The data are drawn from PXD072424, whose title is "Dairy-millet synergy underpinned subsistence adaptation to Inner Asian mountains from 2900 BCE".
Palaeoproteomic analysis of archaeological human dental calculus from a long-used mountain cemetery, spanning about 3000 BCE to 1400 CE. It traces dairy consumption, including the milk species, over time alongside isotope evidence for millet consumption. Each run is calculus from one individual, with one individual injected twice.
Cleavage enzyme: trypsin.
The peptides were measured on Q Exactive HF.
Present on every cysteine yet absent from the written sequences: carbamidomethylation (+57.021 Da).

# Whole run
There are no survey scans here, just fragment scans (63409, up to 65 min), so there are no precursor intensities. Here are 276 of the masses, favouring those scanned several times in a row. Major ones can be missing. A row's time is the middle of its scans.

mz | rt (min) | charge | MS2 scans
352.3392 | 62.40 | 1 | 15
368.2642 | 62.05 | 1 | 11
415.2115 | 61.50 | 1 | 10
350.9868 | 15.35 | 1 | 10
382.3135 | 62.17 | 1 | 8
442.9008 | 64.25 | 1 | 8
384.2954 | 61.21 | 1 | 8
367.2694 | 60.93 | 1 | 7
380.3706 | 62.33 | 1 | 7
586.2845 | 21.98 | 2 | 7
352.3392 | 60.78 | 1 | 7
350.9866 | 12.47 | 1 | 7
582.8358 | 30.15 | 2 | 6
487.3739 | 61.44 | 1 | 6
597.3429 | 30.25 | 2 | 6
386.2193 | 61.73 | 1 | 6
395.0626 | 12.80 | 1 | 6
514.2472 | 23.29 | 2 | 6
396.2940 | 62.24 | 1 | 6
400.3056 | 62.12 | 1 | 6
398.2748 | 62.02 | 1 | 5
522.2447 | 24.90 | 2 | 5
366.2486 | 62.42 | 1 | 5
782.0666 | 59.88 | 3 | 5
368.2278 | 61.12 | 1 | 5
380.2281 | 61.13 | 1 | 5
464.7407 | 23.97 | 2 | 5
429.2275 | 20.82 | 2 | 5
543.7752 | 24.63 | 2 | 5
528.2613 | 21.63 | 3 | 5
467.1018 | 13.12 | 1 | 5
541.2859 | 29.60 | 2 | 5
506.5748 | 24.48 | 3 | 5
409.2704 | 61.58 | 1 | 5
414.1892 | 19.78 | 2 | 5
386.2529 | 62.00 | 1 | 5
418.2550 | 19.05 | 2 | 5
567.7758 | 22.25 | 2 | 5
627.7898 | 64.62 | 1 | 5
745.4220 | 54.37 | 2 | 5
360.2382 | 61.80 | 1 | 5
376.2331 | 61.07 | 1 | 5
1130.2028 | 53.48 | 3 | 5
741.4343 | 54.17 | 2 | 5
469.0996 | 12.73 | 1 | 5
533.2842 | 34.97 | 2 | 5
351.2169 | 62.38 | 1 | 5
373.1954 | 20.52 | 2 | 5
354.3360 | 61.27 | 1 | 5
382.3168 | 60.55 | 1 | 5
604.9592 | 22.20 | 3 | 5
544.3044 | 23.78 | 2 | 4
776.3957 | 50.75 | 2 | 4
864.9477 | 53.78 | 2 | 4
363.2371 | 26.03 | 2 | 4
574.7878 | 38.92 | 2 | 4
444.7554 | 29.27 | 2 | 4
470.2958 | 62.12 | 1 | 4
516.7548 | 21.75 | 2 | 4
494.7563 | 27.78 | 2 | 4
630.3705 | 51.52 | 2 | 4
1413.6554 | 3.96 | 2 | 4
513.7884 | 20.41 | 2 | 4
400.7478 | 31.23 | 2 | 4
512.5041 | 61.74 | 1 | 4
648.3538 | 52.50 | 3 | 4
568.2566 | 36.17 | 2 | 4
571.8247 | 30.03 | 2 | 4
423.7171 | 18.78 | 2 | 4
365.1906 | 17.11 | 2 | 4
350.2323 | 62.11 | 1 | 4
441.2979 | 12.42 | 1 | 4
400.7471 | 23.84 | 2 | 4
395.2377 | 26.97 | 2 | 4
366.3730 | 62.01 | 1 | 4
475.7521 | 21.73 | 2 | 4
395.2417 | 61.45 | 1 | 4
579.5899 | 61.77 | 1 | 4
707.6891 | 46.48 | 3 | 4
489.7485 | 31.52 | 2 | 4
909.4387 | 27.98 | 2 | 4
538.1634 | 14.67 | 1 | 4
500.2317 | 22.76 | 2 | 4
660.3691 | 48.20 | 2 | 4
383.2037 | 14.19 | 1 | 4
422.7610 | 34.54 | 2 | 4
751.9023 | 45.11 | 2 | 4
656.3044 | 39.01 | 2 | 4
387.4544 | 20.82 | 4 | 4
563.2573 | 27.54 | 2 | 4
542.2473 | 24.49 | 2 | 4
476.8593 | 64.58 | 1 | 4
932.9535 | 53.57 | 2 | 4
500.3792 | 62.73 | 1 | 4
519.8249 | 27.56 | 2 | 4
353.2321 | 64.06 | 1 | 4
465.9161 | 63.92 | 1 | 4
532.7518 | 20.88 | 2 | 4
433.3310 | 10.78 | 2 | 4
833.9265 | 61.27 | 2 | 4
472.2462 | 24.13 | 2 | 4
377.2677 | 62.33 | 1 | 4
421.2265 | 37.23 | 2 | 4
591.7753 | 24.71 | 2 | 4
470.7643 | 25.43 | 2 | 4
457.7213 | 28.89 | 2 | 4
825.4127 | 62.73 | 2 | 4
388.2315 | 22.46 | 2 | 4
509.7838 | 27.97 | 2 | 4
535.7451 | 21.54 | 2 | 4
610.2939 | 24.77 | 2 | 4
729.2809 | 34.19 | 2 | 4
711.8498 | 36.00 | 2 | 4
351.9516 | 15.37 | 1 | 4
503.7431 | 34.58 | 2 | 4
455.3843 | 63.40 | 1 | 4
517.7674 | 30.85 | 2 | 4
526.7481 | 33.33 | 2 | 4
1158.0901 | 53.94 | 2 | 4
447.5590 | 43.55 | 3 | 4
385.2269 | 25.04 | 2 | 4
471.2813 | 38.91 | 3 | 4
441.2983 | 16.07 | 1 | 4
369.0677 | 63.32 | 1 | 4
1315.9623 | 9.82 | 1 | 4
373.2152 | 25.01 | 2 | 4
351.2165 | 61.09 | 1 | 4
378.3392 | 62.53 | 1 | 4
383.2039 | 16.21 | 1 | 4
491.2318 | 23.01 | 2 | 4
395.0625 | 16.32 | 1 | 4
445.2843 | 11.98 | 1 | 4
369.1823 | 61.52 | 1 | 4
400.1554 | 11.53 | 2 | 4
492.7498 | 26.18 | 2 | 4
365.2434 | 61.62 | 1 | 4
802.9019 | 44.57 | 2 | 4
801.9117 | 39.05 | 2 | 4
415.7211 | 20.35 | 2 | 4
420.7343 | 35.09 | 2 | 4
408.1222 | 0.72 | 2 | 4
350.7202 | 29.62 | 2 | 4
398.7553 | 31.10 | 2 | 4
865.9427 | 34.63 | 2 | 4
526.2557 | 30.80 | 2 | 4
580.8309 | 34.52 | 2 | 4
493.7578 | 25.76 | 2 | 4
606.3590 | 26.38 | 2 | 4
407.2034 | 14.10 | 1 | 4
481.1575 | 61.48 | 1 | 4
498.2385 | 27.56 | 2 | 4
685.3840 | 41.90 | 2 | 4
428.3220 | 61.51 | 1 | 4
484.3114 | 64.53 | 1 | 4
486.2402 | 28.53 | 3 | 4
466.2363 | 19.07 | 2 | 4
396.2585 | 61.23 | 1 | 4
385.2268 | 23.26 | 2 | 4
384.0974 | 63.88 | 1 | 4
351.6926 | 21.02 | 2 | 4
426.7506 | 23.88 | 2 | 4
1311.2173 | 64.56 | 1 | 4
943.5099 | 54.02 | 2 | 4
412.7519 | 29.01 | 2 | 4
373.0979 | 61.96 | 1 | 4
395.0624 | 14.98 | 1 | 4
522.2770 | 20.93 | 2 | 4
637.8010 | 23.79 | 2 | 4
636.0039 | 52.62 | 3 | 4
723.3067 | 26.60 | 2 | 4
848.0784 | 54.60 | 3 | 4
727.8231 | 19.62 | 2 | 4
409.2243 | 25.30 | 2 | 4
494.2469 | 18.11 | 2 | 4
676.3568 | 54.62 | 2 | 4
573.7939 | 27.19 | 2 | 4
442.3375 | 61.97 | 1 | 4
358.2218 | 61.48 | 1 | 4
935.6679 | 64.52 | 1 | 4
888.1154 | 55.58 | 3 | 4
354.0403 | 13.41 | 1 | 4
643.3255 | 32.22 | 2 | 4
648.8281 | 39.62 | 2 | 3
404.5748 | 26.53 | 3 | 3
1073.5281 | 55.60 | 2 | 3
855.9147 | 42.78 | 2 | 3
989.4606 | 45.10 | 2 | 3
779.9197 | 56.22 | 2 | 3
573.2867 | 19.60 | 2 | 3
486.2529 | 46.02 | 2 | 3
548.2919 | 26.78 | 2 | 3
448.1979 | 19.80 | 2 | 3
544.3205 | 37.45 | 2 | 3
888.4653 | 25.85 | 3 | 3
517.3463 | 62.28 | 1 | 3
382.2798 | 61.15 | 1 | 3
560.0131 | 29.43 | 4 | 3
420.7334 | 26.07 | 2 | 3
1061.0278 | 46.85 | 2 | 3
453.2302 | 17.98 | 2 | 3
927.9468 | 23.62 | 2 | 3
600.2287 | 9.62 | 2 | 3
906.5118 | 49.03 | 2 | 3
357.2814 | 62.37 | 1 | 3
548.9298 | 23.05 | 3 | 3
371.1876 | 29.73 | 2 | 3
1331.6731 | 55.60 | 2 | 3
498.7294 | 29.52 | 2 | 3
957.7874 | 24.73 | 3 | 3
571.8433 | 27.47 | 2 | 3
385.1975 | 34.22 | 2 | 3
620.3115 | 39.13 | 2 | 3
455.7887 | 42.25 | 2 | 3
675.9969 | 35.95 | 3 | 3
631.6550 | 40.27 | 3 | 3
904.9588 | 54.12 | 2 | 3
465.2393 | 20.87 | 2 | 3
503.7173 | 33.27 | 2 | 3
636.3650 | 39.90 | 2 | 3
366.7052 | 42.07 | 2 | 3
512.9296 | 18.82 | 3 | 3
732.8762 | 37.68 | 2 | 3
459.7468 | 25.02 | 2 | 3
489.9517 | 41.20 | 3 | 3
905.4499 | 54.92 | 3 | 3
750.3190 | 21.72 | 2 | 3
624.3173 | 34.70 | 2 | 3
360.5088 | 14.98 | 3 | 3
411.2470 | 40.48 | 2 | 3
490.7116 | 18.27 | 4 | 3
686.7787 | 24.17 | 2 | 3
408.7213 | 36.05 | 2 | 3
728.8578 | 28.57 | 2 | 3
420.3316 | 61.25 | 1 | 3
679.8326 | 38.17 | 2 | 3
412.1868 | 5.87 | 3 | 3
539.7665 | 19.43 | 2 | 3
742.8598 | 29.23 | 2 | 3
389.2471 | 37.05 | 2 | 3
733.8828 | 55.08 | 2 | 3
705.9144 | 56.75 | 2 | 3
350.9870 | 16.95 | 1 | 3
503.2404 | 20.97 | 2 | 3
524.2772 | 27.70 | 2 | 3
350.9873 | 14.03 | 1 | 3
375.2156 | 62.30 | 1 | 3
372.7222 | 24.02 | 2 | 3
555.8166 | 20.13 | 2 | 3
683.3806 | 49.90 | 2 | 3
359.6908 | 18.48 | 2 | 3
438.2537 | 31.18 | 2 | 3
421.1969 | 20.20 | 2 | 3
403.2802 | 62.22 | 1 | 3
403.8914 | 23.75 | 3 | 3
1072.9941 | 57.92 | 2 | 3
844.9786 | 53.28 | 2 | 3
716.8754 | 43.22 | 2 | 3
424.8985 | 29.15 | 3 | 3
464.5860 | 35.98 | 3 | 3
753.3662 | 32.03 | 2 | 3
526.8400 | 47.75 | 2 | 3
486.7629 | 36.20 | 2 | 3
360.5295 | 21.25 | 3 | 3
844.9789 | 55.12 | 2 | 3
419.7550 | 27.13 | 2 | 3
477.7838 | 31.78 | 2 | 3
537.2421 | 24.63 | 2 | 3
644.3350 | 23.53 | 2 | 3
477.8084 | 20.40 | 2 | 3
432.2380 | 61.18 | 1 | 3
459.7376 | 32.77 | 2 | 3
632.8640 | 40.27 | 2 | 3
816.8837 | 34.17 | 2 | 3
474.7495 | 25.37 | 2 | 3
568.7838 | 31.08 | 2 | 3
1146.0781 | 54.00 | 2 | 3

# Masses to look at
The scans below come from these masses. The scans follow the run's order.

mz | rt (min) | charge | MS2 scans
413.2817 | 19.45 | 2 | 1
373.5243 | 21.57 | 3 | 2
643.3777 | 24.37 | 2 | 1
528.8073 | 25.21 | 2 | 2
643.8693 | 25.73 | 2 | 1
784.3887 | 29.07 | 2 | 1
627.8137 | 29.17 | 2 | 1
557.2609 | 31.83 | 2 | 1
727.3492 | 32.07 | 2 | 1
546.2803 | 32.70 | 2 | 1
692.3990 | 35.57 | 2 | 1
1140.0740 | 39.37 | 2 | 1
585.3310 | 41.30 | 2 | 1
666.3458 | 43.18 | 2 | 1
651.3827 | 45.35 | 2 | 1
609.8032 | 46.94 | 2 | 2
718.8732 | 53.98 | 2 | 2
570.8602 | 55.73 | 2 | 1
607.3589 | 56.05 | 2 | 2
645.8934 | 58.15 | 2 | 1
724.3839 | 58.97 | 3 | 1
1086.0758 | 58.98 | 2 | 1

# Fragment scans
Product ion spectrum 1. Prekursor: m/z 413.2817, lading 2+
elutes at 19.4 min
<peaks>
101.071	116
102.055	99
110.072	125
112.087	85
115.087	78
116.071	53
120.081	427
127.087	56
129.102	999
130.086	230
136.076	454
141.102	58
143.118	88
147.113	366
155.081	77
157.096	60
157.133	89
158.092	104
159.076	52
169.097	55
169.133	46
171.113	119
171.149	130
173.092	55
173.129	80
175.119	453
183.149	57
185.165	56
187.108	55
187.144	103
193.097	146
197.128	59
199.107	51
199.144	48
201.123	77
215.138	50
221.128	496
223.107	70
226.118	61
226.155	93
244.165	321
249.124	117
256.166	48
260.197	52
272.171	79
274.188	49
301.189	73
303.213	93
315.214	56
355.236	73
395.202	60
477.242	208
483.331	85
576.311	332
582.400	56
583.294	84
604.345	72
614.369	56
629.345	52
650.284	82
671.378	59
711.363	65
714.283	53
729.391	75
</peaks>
Top candidate: KGVVVVPK, 45%; alternatively anything else, 55%
Marked peaks: 147.113 -> y(1); 244.165 -> y(2); 483.331 -> b(5); 582.400 -> b(6); 129.102 -> y(1)-H2O; 130.086 -> y(1)-NH3; 226.155 -> y(2)-H2O; 169.097 -> b(2)-NH3

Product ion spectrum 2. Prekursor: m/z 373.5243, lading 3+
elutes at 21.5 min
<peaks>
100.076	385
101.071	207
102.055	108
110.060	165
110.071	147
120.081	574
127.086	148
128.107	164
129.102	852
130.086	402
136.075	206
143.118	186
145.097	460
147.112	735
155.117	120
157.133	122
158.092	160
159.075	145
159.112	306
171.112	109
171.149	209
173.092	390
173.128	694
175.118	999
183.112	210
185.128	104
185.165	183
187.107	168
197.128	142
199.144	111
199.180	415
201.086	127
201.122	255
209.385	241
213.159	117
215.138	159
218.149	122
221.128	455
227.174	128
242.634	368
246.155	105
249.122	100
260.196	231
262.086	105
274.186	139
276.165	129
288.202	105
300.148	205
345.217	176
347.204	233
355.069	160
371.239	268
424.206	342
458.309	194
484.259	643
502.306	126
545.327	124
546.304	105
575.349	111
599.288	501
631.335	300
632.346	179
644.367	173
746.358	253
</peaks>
Top candidate: ATVTFDHATR, 99%
Marked peaks: 175.118 -> y(1); 276.165 -> y(2); 347.204 -> y(3); 484.259 -> y(4); 242.634 -> y(4)++; 599.288 -> y(5); 300.148 -> y(5)++; 746.358 -> y(6); 424.206 -> y(7)++; 173.092 -> b(2); 158.092 -> y(1)-NH3; 145.097 -> a(2); 110.071 -> immonium H; 120.081 -> immonium F

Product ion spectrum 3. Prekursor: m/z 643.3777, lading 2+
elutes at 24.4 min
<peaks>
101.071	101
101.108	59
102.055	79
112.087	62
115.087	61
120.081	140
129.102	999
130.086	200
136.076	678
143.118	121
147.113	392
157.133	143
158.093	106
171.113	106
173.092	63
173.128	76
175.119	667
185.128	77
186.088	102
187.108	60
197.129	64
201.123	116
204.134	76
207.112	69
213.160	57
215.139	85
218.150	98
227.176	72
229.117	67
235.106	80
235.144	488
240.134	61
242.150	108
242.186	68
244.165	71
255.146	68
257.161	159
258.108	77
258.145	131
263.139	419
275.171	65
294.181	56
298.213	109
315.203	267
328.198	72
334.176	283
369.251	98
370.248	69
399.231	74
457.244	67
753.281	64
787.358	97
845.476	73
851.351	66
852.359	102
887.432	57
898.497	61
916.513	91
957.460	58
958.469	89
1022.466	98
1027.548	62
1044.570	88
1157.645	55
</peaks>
Top candidate: KLQATVQELQK, 99%
Marked peaks: 147.113 -> y(1); 275.171 -> y(2); 845.476 -> y(7); 916.513 -> y(8); 1044.570 -> y(9); 1157.645 -> y(10); 242.186 -> b(2); 370.248 -> b(3); 898.497 -> b(8); 129.102 -> y(1)-H2O; 130.086 -> y(1)-NH3; 257.161 -> y(2)-H2O; 258.145 -> y(2)-NH3; 1027.548 -> y(9)-NH3; 101.108 -> a(1); 101.071 -> immonium Q; 102.055 -> immonium E

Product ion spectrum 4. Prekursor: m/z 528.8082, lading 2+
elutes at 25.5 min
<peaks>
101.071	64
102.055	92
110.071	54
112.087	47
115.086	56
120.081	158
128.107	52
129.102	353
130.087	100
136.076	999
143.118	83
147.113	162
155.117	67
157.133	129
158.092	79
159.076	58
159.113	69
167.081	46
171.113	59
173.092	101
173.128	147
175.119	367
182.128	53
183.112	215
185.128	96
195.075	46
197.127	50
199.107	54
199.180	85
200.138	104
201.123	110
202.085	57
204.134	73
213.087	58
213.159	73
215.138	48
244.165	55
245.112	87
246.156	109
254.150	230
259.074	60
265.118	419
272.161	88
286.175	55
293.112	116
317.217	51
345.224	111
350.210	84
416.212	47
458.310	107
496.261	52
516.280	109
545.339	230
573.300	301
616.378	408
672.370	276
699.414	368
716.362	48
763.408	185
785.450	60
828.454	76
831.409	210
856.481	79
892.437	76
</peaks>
Top candidate: VTALVGPSGAGK, 99%
Marked peaks: 147.113 -> y(1); 204.134 -> y(2); 516.280 -> y(6); 573.300 -> y(7); 672.370 -> y(8); 785.450 -> y(9); 856.481 -> y(10); 201.123 -> b(2); 272.161 -> b(3); 129.102 -> y(1)-H2O; 130.087 -> y(1)-NH3; 183.112 -> b(2)-H2O; 254.150 -> b(3)-H2O; 173.128 -> a(2); 244.165 -> a(3); 286.175 -> internal TAL

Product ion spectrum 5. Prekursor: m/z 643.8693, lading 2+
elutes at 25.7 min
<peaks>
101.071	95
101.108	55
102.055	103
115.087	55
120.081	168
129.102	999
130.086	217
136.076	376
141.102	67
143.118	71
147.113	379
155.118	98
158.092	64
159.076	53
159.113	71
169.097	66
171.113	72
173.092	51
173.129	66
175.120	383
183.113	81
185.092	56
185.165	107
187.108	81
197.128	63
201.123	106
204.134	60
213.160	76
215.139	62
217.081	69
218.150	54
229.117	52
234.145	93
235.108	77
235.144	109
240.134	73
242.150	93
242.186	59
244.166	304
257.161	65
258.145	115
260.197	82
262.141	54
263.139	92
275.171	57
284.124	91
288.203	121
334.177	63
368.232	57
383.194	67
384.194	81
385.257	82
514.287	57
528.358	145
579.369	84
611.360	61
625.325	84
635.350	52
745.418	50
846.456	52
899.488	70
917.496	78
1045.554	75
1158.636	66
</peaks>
Against scan 3, this peptide measures about 0.98 Da heavier. Shared peaks include scan 3's b(2), y(1) and y(2). Shifted by that mass: that scan's b(8) to 899.488, y(7) to 846.456, y(8) to 917.496, y(9) to 1045.554, y(10) to 1158.636.
Top candidate: KLQATVQ[Deamidated]ELQK, 95%
Marked peaks: 147.113 -> y(1); 275.171 -> y(2); 745.418 -> y(6); 846.456 -> y(7); 917.496 -> y(8); 1045.554 -> y(9); 1158.636 -> y(10); 242.186 -> b(2); 899.488 -> b(8); 129.102 -> y(1)-H2O; 130.086 -> y(1)-NH3; 257.161 -> y(2)-H2O; 258.145 -> y(2)-NH3; 101.108 -> a(1); 635.350 -> parent-NH3++; 101.071 -> immonium Q; 102.055 -> immonium E

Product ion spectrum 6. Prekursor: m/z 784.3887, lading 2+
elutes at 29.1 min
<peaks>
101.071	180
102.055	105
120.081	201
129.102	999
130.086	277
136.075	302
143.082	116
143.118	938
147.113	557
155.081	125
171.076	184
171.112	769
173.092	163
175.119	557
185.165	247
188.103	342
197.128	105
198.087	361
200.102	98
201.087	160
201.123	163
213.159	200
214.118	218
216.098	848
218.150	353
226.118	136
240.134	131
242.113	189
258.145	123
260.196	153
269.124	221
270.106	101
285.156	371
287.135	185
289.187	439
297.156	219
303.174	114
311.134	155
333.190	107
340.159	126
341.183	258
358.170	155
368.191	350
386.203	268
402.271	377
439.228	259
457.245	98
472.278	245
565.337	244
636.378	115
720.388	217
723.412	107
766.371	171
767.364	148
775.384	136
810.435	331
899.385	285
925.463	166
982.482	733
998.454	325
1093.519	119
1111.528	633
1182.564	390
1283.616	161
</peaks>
Top candidate: AVNTAQ[Deamidated]GDSSAYLAAK, 99%
Marked peaks: 147.113 -> y(1); 218.150 -> y(2); 289.187 -> y(3); 402.271 -> y(4); 565.337 -> y(5); 636.378 -> y(6); 723.412 -> y(7); 810.435 -> y(8); 925.463 -> y(9); 982.482 -> y(10); 1111.528 -> y(11); 1182.564 -> y(12); 1283.616 -> y(13); 171.112 -> b(2); 285.156 -> b(3); 386.203 -> b(4); 457.245 -> b(5); 129.102 -> y(1)-H2O; 130.086 -> y(1)-NH3; 201.123 -> y(2)-NH3; 1093.519 -> y(11)-H2O; 368.191 -> b(4)-H2O; 439.228 -> b(5)-H2O; 143.118 -> a(2); 775.384 -> parent-H2O++; 143.082 -> internal AA; 155.081 -> internal TA-H2O; 173.092 -> internal TA; 188.103 -> internal NT-CO; 198.087 -> internal NT-H2O; 201.087 -> internal AQ[Deamidated]; 214.118 -> internal VN; 216.098 -> internal NT; 269.124 -> internal NTA-H2O; 287.135 -> internal NTA; 136.075 -> immonium Y

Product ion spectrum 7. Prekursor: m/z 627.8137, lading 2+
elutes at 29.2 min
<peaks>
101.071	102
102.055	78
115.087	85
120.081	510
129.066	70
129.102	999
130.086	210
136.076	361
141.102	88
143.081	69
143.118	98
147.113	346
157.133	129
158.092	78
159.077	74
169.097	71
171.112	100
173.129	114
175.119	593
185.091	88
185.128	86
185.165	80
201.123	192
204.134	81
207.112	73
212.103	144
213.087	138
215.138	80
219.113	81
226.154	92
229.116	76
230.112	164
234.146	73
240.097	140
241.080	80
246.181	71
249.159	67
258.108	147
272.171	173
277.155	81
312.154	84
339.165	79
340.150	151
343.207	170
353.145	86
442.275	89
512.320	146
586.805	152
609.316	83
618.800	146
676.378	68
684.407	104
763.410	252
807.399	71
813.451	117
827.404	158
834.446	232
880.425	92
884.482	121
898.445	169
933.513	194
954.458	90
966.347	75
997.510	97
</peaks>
Top candidate: QEVASTM[Oxidation]AFVR, 90%
Marked peaks: 175.119 -> y(1); 827.404 -> y(7); 898.445 -> y(8); 997.510 -> y(9); 258.108 -> b(2); 158.092 -> y(1)-NH3; 676.378 -> y(6)-CH4SO; 763.410 -> y(7)-CH4SO; 834.446 -> y(8)-CH4SO; 880.425 -> y(8)-H2O; 933.513 -> y(9)-CH4SO; 240.097 -> b(2)-H2O; 241.080 -> b(2)-NH3; 339.165 -> b(3)-H2O; 340.150 -> b(3)-NH3; 101.071 -> a(1); 230.112 -> a(2); 618.800 -> parent-H2O++; 102.055 -> immonium E; 120.081 -> immonium F

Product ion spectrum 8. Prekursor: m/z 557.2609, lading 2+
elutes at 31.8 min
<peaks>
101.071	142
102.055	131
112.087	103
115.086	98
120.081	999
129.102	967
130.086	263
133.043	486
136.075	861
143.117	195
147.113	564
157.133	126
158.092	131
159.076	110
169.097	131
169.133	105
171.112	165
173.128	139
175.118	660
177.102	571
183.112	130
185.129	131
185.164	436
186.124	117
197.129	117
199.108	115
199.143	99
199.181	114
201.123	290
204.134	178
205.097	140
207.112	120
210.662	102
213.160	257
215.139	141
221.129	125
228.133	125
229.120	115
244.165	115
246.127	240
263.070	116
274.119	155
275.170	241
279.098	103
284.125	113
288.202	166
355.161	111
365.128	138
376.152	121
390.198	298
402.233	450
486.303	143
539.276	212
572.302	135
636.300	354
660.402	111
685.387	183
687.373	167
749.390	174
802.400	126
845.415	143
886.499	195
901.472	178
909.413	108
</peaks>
Top candidate: GFCLSM[Oxidation]PTGK, 99%
Marked peaks: 147.113 -> y(1); 204.134 -> y(2); 402.233 -> y(4); 636.300 -> y(6); 749.390 -> y(7); 909.413 -> y(8); 205.097 -> b(2); 365.128 -> b(3); 129.102 -> y(1)-H2O; 130.086 -> y(1)-NH3; 186.124 -> y(2)-H2O; 572.302 -> y(6)-CH4SO; 685.387 -> y(7)-CH4SO; 845.415 -> y(8)-CH4SO; 177.102 -> a(2); 120.081 -> immonium F; 133.043 -> immonium C(cam)

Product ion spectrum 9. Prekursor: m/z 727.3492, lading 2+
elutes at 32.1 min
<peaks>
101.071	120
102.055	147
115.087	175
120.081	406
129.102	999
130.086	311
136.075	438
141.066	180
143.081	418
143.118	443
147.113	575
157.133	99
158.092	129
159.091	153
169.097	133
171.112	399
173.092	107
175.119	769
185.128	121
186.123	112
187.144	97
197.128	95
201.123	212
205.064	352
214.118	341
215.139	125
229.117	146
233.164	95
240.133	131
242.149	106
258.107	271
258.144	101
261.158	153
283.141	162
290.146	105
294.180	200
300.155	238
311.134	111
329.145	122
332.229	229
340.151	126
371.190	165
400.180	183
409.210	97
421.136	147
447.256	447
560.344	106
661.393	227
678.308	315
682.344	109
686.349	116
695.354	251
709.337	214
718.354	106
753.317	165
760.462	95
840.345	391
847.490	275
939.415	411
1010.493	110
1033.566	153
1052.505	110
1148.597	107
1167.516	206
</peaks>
Top candidate: M[Oxidation]GTDWSVTIDGKK, 99%
Marked peaks: 147.113 -> y(1); 332.229 -> y(3); 447.256 -> y(4); 560.344 -> y(5); 661.393 -> y(6); 760.462 -> y(7); 847.490 -> y(8); 1033.566 -> y(9); 1148.597 -> y(10); 205.064 -> b(2); 421.136 -> b(4); 129.102 -> y(1)-H2O; 130.086 -> y(1)-NH3; 141.066 -> b(2)-CH4SO; 695.354 -> parent-CH4SO++; 718.354 -> parent-H2O++; 159.091 -> immonium W

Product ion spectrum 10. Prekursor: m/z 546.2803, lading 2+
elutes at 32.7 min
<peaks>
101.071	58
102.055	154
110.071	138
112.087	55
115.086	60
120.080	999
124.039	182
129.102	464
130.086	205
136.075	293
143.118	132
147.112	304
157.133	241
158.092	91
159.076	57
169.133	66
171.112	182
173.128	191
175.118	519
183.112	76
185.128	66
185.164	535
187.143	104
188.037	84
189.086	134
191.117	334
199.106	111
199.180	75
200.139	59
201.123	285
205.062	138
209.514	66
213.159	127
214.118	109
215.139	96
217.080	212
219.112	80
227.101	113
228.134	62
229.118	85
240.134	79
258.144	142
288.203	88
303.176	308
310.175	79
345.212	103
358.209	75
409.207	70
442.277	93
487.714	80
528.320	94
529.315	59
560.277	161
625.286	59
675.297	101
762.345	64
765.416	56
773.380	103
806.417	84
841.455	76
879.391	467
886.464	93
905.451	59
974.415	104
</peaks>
Top candidate: VIGFDAADQR, 75%; alternatively anything else, 25%
Marked peaks: 175.118 -> y(1); 303.176 -> y(2); 560.277 -> y(5); 675.297 -> y(6); 879.391 -> y(8); 213.159 -> b(2); 158.092 -> y(1)-NH3; 185.164 -> a(2); 101.071 -> immonium Q; 112.087 -> immonium R-NH3; 120.080 -> immonium F

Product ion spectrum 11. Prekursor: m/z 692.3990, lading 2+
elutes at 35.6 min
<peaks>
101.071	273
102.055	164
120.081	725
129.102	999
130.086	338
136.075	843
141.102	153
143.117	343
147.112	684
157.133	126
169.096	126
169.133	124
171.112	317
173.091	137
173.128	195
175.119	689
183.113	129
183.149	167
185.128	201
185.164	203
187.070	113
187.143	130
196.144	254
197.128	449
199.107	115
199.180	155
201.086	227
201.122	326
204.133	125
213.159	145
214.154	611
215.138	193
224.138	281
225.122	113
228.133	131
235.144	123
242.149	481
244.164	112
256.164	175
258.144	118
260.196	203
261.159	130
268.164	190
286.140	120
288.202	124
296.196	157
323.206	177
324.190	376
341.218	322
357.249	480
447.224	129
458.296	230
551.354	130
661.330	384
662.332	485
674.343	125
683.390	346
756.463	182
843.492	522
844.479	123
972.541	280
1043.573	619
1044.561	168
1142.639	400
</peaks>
Top candidate: QLVAESGIQTPIK, 99%
Marked peaks: 147.112 -> y(1); 260.196 -> y(2); 357.249 -> y(3); 458.296 -> y(4); 756.463 -> y(7); 843.492 -> y(8); 972.541 -> y(9); 1043.573 -> y(10); 1142.639 -> y(11); 242.149 -> b(2); 341.218 -> b(3); 129.102 -> y(1)-H2O; 130.086 -> y(1)-NH3; 224.138 -> b(2)-H2O; 225.122 -> b(2)-NH3; 323.206 -> b(3)-H2O; 324.190 -> b(3)-NH3; 101.071 -> a(1); 214.154 -> a(2); 683.390 -> parent-H2O++; 258.144 -> internal SGI; 102.055 -> immonium E

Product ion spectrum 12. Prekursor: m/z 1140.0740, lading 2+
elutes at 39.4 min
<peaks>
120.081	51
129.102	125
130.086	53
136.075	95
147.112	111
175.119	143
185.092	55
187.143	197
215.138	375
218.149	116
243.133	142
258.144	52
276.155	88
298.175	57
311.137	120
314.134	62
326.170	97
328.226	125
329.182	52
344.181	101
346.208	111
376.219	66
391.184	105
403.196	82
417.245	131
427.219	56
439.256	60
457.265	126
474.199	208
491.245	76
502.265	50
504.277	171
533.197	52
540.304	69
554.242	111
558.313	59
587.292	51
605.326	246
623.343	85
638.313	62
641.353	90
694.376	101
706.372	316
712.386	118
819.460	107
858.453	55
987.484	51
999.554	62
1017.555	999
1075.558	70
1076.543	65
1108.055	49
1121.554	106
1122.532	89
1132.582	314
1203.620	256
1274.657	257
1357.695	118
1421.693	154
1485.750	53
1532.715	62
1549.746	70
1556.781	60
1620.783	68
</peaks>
Top candidate: TLLETTAQM[Oxidation]AADPTLTTSAQAK, 99%
Marked peaks: 147.112 -> y(1); 218.149 -> y(2); 346.208 -> y(3); 417.245 -> y(4); 504.277 -> y(5); 605.326 -> y(6); 706.372 -> y(7); 819.460 -> y(8); 1017.555 -> y(10); 1132.582 -> y(11); 1203.620 -> y(12); 1274.657 -> y(13); 1421.693 -> y(14); 1549.746 -> y(15); 1620.783 -> y(16); 215.138 -> b(2); 328.226 -> b(3); 457.265 -> b(4); 558.313 -> b(5); 858.453 -> b(8); 129.102 -> y(1)-H2O; 130.086 -> y(1)-NH3; 329.182 -> y(3)-NH3; 999.554 -> y(10)-H2O; 1357.695 -> y(14)-CH4SO; 1485.750 -> y(15)-CH4SO; 1532.715 -> y(15)-NH3; 1556.781 -> y(16)-CH4SO; 439.256 -> b(4)-H2O; 540.304 -> b(5)-H2O; 641.353 -> b(6)-H2O; 712.386 -> b(7)-H2O; 987.484 -> b(9)-H2O; 187.143 -> a(2); 243.133 -> internal LE; 314.134 -> internal DPT; 326.170 -> internal LET-H2O; 344.181 -> internal LET; 427.219 -> internal DPTL

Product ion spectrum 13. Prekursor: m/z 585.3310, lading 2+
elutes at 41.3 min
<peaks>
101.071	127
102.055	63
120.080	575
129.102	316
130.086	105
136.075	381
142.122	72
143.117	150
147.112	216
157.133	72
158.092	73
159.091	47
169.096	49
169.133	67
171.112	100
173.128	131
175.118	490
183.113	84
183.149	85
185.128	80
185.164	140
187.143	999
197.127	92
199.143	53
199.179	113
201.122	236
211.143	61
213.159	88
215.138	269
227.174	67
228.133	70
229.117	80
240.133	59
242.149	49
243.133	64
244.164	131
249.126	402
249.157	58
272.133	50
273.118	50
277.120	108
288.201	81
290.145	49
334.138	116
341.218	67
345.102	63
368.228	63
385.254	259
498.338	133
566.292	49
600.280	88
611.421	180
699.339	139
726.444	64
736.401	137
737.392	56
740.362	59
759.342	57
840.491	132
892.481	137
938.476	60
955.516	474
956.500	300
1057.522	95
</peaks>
Top candidate: TIDNDIIPIR, 99%
Marked peaks: 175.118 -> y(1); 288.201 -> y(2); 385.254 -> y(3); 498.338 -> y(4); 611.421 -> y(5); 726.444 -> y(6); 840.491 -> y(7); 955.516 -> y(8); 215.138 -> b(2); 158.092 -> y(1)-NH3; 368.228 -> y(3)-NH3; 197.127 -> b(2)-H2O; 187.143 -> a(2); 345.102 -> internal DND

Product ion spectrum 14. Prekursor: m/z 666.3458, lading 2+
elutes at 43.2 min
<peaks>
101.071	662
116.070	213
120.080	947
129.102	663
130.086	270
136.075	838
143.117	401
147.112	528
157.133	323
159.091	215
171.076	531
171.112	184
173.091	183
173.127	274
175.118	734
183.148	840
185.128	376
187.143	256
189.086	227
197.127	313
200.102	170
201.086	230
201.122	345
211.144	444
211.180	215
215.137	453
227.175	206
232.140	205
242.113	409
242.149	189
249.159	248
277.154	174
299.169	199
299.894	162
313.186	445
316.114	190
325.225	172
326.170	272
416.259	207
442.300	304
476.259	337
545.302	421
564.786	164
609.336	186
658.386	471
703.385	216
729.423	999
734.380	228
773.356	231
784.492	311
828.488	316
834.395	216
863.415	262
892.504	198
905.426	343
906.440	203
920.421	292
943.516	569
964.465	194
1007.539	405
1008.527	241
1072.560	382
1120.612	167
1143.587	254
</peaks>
Top candidate: STAEDVAIELAGR, 99%
Marked peaks: 175.118 -> y(1); 232.140 -> y(2); 416.259 -> y(4); 545.302 -> y(5); 658.386 -> y(6); 729.423 -> y(7); 828.488 -> y(8); 943.516 -> y(9); 1072.560 -> y(10); 1143.587 -> y(11); 189.086 -> b(2); 171.076 -> b(2)-H2O; 242.113 -> b(3)-H2O; 242.149 -> internal LAG; 316.114 -> internal AED

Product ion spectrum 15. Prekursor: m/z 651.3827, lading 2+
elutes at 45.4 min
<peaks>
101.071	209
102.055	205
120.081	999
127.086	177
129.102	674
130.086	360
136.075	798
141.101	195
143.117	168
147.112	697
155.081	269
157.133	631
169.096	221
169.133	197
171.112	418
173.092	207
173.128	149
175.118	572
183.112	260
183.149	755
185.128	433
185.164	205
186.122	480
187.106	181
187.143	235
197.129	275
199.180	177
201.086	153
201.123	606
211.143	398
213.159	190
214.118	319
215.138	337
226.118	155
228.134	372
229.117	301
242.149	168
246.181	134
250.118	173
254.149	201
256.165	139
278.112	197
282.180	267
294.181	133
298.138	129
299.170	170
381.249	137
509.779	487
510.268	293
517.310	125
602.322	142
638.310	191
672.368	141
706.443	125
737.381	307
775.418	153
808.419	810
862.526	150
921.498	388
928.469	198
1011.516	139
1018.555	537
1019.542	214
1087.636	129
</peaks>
Top candidate: IGLPLAVQYAEK, 90%
Marked peaks: 147.112 -> y(1); 638.310 -> y(5); 737.381 -> y(6); 808.419 -> y(7); 921.498 -> y(8); 1018.555 -> y(9); 509.779 -> y(9)++; 171.112 -> b(2); 381.249 -> b(4); 129.102 -> y(1)-H2O; 130.086 -> y(1)-NH3; 143.117 -> a(2); 282.180 -> internal PLA; 299.170 -> internal AVQ; 672.368 -> internal PLAVQY; 101.071 -> immonium Q; 102.055 -> immonium E; 136.075 -> immonium Y

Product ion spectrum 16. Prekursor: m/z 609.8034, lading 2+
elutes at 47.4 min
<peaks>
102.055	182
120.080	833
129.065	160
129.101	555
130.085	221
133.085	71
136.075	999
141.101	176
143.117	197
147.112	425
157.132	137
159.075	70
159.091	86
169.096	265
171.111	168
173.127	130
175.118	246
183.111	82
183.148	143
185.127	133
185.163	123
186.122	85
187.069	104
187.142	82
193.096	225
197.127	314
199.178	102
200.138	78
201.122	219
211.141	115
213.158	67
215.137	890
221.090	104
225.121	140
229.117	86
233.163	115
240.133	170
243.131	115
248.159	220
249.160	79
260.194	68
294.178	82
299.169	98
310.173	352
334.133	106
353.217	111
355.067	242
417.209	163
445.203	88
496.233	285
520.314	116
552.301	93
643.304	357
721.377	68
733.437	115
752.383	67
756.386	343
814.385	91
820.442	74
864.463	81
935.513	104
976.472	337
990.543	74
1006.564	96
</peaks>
Top candidate: EIGYLFGQ[Deamidated]YK, 98%
Marked peaks: 147.112 -> y(1); 310.173 -> y(2); 496.233 -> y(4); 643.304 -> y(5); 756.386 -> y(6); 976.472 -> y(8); 243.131 -> b(2); 129.101 -> y(1)-H2O; 130.085 -> y(1)-NH3; 225.121 -> b(2)-H2O; 445.203 -> b(4)-H2O; 102.055 -> a(1); 215.137 -> a(2); 143.117 -> internal IG-CO; 159.075 -> internal GQ[Deamidated]-CO; 171.111 -> internal IG; 187.069 -> internal GQ[Deamidated]; 193.096 -> internal GY-CO; 221.090 -> internal GY; 120.080 -> immonium F; 136.075 -> immonium Y

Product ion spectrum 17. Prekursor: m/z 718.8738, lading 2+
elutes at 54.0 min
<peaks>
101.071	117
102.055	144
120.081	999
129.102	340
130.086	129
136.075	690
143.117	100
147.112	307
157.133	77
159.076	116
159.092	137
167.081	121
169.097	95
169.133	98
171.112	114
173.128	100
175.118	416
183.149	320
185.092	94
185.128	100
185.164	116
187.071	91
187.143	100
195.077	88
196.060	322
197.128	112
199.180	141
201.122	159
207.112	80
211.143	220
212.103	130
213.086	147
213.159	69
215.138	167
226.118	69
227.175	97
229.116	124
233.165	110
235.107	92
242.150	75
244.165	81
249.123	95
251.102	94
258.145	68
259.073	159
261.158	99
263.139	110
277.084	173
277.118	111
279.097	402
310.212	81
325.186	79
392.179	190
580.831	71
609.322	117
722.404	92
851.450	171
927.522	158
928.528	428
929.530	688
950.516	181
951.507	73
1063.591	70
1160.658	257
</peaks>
Top candidate: EM[Oxidation]PLVELSEFVK, 99%
Marked peaks: 147.112 -> y(1); 609.322 -> y(5); 722.404 -> y(6); 851.450 -> y(7); 950.516 -> y(8); 1063.591 -> y(9); 1160.658 -> y(10); 580.831 -> y(10)++; 277.084 -> b(2); 129.102 -> y(1)-H2O; 130.086 -> y(1)-NH3; 213.086 -> b(2)-CH4SO; 259.073 -> b(2)-H2O; 102.055 -> a(1); 310.212 -> internal PLV; 120.081 -> immonium F

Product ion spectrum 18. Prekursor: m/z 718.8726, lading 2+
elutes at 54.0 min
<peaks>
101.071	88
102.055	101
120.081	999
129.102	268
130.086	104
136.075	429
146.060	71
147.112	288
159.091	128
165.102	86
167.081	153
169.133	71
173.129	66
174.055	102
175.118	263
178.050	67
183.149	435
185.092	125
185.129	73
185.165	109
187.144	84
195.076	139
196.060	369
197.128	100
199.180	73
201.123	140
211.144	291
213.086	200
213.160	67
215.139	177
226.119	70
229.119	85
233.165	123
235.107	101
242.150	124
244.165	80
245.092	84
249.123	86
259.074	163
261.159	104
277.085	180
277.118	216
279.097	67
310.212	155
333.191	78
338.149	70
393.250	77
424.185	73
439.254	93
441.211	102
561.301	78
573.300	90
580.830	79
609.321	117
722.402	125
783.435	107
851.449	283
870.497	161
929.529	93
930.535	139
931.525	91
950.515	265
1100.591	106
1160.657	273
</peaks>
The same precursor as scan 17 and at about the same time. Recurring here: that scan's b(2), y(1), y(5), y(6), y(7), y(8), y(10) and y(10)++.
Top candidate: EM[Oxidation]PLVELSEFVK, 99%
Marked peaks: 147.112 -> y(1); 393.250 -> y(3); 609.321 -> y(5); 722.402 -> y(6); 851.449 -> y(7); 950.515 -> y(8); 1160.657 -> y(10); 580.830 -> y(10)++; 277.085 -> b(2); 129.102 -> y(1)-H2O; 130.086 -> y(1)-NH3; 213.086 -> b(2)-CH4SO; 259.074 -> b(2)-H2O; 102.055 -> a(1); 310.212 -> internal PLV; 439.254 -> internal PLVE; 120.081 -> immonium F

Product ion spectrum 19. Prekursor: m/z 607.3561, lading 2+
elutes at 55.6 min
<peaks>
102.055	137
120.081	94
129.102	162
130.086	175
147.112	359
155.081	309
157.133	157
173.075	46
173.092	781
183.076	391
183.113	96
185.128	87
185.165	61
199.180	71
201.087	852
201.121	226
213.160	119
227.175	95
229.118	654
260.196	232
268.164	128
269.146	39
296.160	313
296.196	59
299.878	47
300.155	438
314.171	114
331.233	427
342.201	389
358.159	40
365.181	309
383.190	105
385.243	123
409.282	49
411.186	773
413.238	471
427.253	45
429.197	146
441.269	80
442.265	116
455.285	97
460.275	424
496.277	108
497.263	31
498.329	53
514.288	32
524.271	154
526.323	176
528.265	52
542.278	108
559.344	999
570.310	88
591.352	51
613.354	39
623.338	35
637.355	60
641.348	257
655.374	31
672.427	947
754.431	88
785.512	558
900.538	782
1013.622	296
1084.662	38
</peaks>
Top candidate: EALDLIVEAIK, 99%
Marked peaks: 147.112 -> y(1); 260.196 -> y(2); 331.233 -> y(3); 460.275 -> y(4); 559.344 -> y(5); 672.427 -> y(6); 785.512 -> y(7); 900.538 -> y(8); 1013.622 -> y(9); 1084.662 -> y(10); 201.087 -> b(2); 314.171 -> b(3); 429.197 -> b(4); 542.278 -> b(5); 754.431 -> b(7); 129.102 -> y(1)-H2O; 130.086 -> y(1)-NH3; 442.265 -> y(4)-H2O; 183.076 -> b(2)-H2O; 296.160 -> b(3)-H2O; 411.186 -> b(4)-H2O; 524.271 -> b(5)-H2O; 637.355 -> b(6)-H2O; 102.055 -> a(1); 173.092 -> a(2); 514.288 -> a(5); 157.133 -> internal AL-CO; 185.128 -> internal AL; 185.165 -> internal IV-CO; 199.180 -> internal LI-CO; 201.121 -> internal LD-CO; 213.160 -> internal IV; 227.175 -> internal LI; 229.118 -> internal LD; 300.155 -> internal ALD; 342.201 -> internal LDL; 413.238 -> internal ALDL; 441.269 -> internal DLIV; 455.285 -> internal LDLI

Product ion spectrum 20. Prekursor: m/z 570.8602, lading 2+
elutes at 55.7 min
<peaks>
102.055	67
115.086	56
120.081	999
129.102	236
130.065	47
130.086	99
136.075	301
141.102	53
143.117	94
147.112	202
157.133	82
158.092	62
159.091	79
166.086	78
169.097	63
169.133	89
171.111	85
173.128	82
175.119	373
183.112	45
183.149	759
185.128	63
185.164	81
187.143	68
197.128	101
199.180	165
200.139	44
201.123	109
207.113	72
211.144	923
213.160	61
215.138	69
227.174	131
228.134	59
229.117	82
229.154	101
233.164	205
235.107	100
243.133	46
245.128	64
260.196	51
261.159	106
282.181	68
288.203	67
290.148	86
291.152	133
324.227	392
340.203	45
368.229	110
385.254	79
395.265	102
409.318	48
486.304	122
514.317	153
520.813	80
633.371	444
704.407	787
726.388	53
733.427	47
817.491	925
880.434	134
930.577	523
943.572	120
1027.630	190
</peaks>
Top candidate: LPLLAFTPLR, 99%
Marked peaks: 175.119 -> y(1); 288.203 -> y(2); 385.254 -> y(3); 486.304 -> y(4); 633.371 -> y(5); 704.407 -> y(6); 817.491 -> y(7); 930.577 -> y(8); 1027.630 -> y(9); 514.317 -> y(9)++; 211.144 -> b(2); 324.227 -> b(3); 158.092 -> y(1)-NH3; 368.229 -> y(3)-NH3; 183.149 -> a(2); 157.133 -> internal LA-CO; 185.128 -> internal LA; 199.180 -> internal LL-CO; 227.174 -> internal LL; 395.265 -> internal PLLA; 120.081 -> immonium F

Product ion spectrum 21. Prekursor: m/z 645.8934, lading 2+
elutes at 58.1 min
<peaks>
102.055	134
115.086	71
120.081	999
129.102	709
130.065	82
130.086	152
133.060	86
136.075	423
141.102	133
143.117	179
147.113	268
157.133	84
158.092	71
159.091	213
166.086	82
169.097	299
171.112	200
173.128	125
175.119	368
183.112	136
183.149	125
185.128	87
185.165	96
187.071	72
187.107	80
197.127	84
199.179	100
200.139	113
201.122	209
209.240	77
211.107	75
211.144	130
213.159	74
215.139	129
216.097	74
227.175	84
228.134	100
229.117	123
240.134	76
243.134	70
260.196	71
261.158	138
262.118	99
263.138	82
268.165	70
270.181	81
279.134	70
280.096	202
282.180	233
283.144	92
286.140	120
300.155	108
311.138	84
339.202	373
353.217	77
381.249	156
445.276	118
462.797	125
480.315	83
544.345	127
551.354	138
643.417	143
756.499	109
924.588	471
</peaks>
Top candidate: [Gln->pyro-Glu]-QVGVPAIVVALNK, 99%
Marked peaks: 147.113 -> y(1); 261.158 -> y(2); 445.276 -> y(4); 544.345 -> y(5); 643.417 -> y(6); 756.499 -> y(7); 924.588 -> y(9); 462.797 -> y(9)++; 211.107 -> b(2); 129.102 -> y(1)-H2O; 130.086 -> y(1)-NH3; 183.112 -> a(2); 240.134 -> a(3)

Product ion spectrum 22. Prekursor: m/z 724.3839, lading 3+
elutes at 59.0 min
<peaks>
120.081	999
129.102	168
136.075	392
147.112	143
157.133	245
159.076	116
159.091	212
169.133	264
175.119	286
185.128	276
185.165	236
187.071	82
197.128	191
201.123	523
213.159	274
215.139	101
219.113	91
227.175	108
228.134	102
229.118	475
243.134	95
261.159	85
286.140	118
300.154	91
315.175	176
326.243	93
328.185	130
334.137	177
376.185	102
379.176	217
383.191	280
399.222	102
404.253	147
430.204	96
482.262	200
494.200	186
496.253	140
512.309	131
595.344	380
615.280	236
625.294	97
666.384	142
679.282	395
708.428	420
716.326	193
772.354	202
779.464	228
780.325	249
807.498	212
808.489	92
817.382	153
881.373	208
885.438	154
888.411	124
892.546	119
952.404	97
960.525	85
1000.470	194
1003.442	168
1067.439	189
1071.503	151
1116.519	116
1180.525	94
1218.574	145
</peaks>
Top candidate: IAPVGEVLLVLDATTGQN[Deamidated]GM[Oxidation]R, 98%
Marked peaks: 175.119 -> y(1); 379.176 -> y(3); 494.200 -> y(4); 679.282 -> y(6); 780.325 -> y(7); 881.373 -> y(8); 952.404 -> y(9); 1067.439 -> y(10); 1180.525 -> y(11); 185.128 -> b(2); 666.384 -> b(7); 779.464 -> b(8); 892.546 -> b(9); 315.175 -> y(3)-CH4SO; 430.204 -> y(4)-CH4SO; 615.280 -> y(6)-CH4SO; 716.326 -> y(7)-CH4SO; 817.382 -> y(8)-CH4SO; 888.411 -> y(9)-CH4SO; 1003.442 -> y(10)-CH4SO; 1116.519 -> y(11)-CH4SO; 157.133 -> a(2); 286.140 -> internal VGE; 300.154 -> internal LDA; 326.243 -> internal VLL; 328.185 -> internal VLD; 383.191 -> internal PVGE; 399.222 -> internal GEVL; 482.262 -> internal PVGEV; 595.344 -> internal PVGEVL

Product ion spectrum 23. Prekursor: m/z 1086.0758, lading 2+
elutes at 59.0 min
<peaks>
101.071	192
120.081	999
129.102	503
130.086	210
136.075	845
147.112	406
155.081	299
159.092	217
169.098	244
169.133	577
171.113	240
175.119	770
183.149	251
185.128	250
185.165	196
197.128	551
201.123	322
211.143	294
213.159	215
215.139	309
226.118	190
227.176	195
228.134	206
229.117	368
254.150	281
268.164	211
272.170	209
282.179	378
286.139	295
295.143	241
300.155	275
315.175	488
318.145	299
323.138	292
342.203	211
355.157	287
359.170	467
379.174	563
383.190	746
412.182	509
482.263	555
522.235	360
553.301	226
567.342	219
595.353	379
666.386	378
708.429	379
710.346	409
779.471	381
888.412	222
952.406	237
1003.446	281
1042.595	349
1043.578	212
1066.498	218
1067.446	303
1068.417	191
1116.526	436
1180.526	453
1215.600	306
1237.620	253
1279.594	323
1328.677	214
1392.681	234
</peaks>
Same neutral mass as scan 22, in a different charge state and at about the same time. The peaks in common include that scan's b(2), b(7), b(8), y(1), y(3), y(9), y(10) and y(11).
Top candidate: IAPVGEVLLVLDATTGQN[Deamidated]GM[Oxidation]R, 95%
Marked peaks: 175.119 -> y(1); 379.174 -> y(3); 952.406 -> y(9); 1067.446 -> y(10); 1180.526 -> y(11); 1279.594 -> y(12); 1392.681 -> y(13); 185.128 -> b(2); 282.179 -> b(3); 666.386 -> b(7); 779.471 -> b(8); 315.175 -> y(3)-CH4SO; 888.412 -> y(9)-CH4SO; 1003.446 -> y(10)-CH4SO; 1116.526 -> y(11)-CH4SO; 1215.600 -> y(12)-CH4SO; 1328.677 -> y(13)-CH4SO; 101.071 -> immonium Q

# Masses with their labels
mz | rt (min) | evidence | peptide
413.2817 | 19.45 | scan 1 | KGVVVVPK (only a guess)
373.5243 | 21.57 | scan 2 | ATVTFDHATR
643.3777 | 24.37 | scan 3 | KLQATVQELQK
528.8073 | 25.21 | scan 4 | VTALVGPSGAGK
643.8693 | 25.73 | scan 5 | KLQATVQ[Deamidated]ELQK
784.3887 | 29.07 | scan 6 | AVNTAQ[Deamidated]GDSSAYLAAK
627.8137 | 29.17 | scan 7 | QEVASTM[Oxidation]AFVR
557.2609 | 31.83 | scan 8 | GFCLSM[Oxidation]PTGK
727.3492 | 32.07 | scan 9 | M[Oxidation]GTDWSVTIDGKK
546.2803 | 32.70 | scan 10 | VIGFDAADQR (uncertain)
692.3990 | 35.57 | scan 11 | QLVAESGIQTPIK
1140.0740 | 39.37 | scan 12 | TLLETTAQM[Oxidation]AADPTLTTSAQAK
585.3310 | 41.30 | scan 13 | TIDNDIIPIR
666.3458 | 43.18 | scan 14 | STAEDVAIELAGR
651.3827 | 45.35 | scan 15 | IGLPLAVQYAEK
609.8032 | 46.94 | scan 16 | EIGYLFGQ[Deamidated]YK
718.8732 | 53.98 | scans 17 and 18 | EM[Oxidation]PLVELSEFVK
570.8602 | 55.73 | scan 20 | LPLLAFTPLR
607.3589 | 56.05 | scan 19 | EALDLIVEAIK
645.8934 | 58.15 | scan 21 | [Gln->pyro-Glu]-QVGVPAIVVALNK
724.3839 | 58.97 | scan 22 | IAPVGEVLLVLDATTGQN[Deamidated]GM[Oxidation]R
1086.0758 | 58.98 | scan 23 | IAPVGEVLLVLDATTGQN[Deamidated]GM[Oxidation]R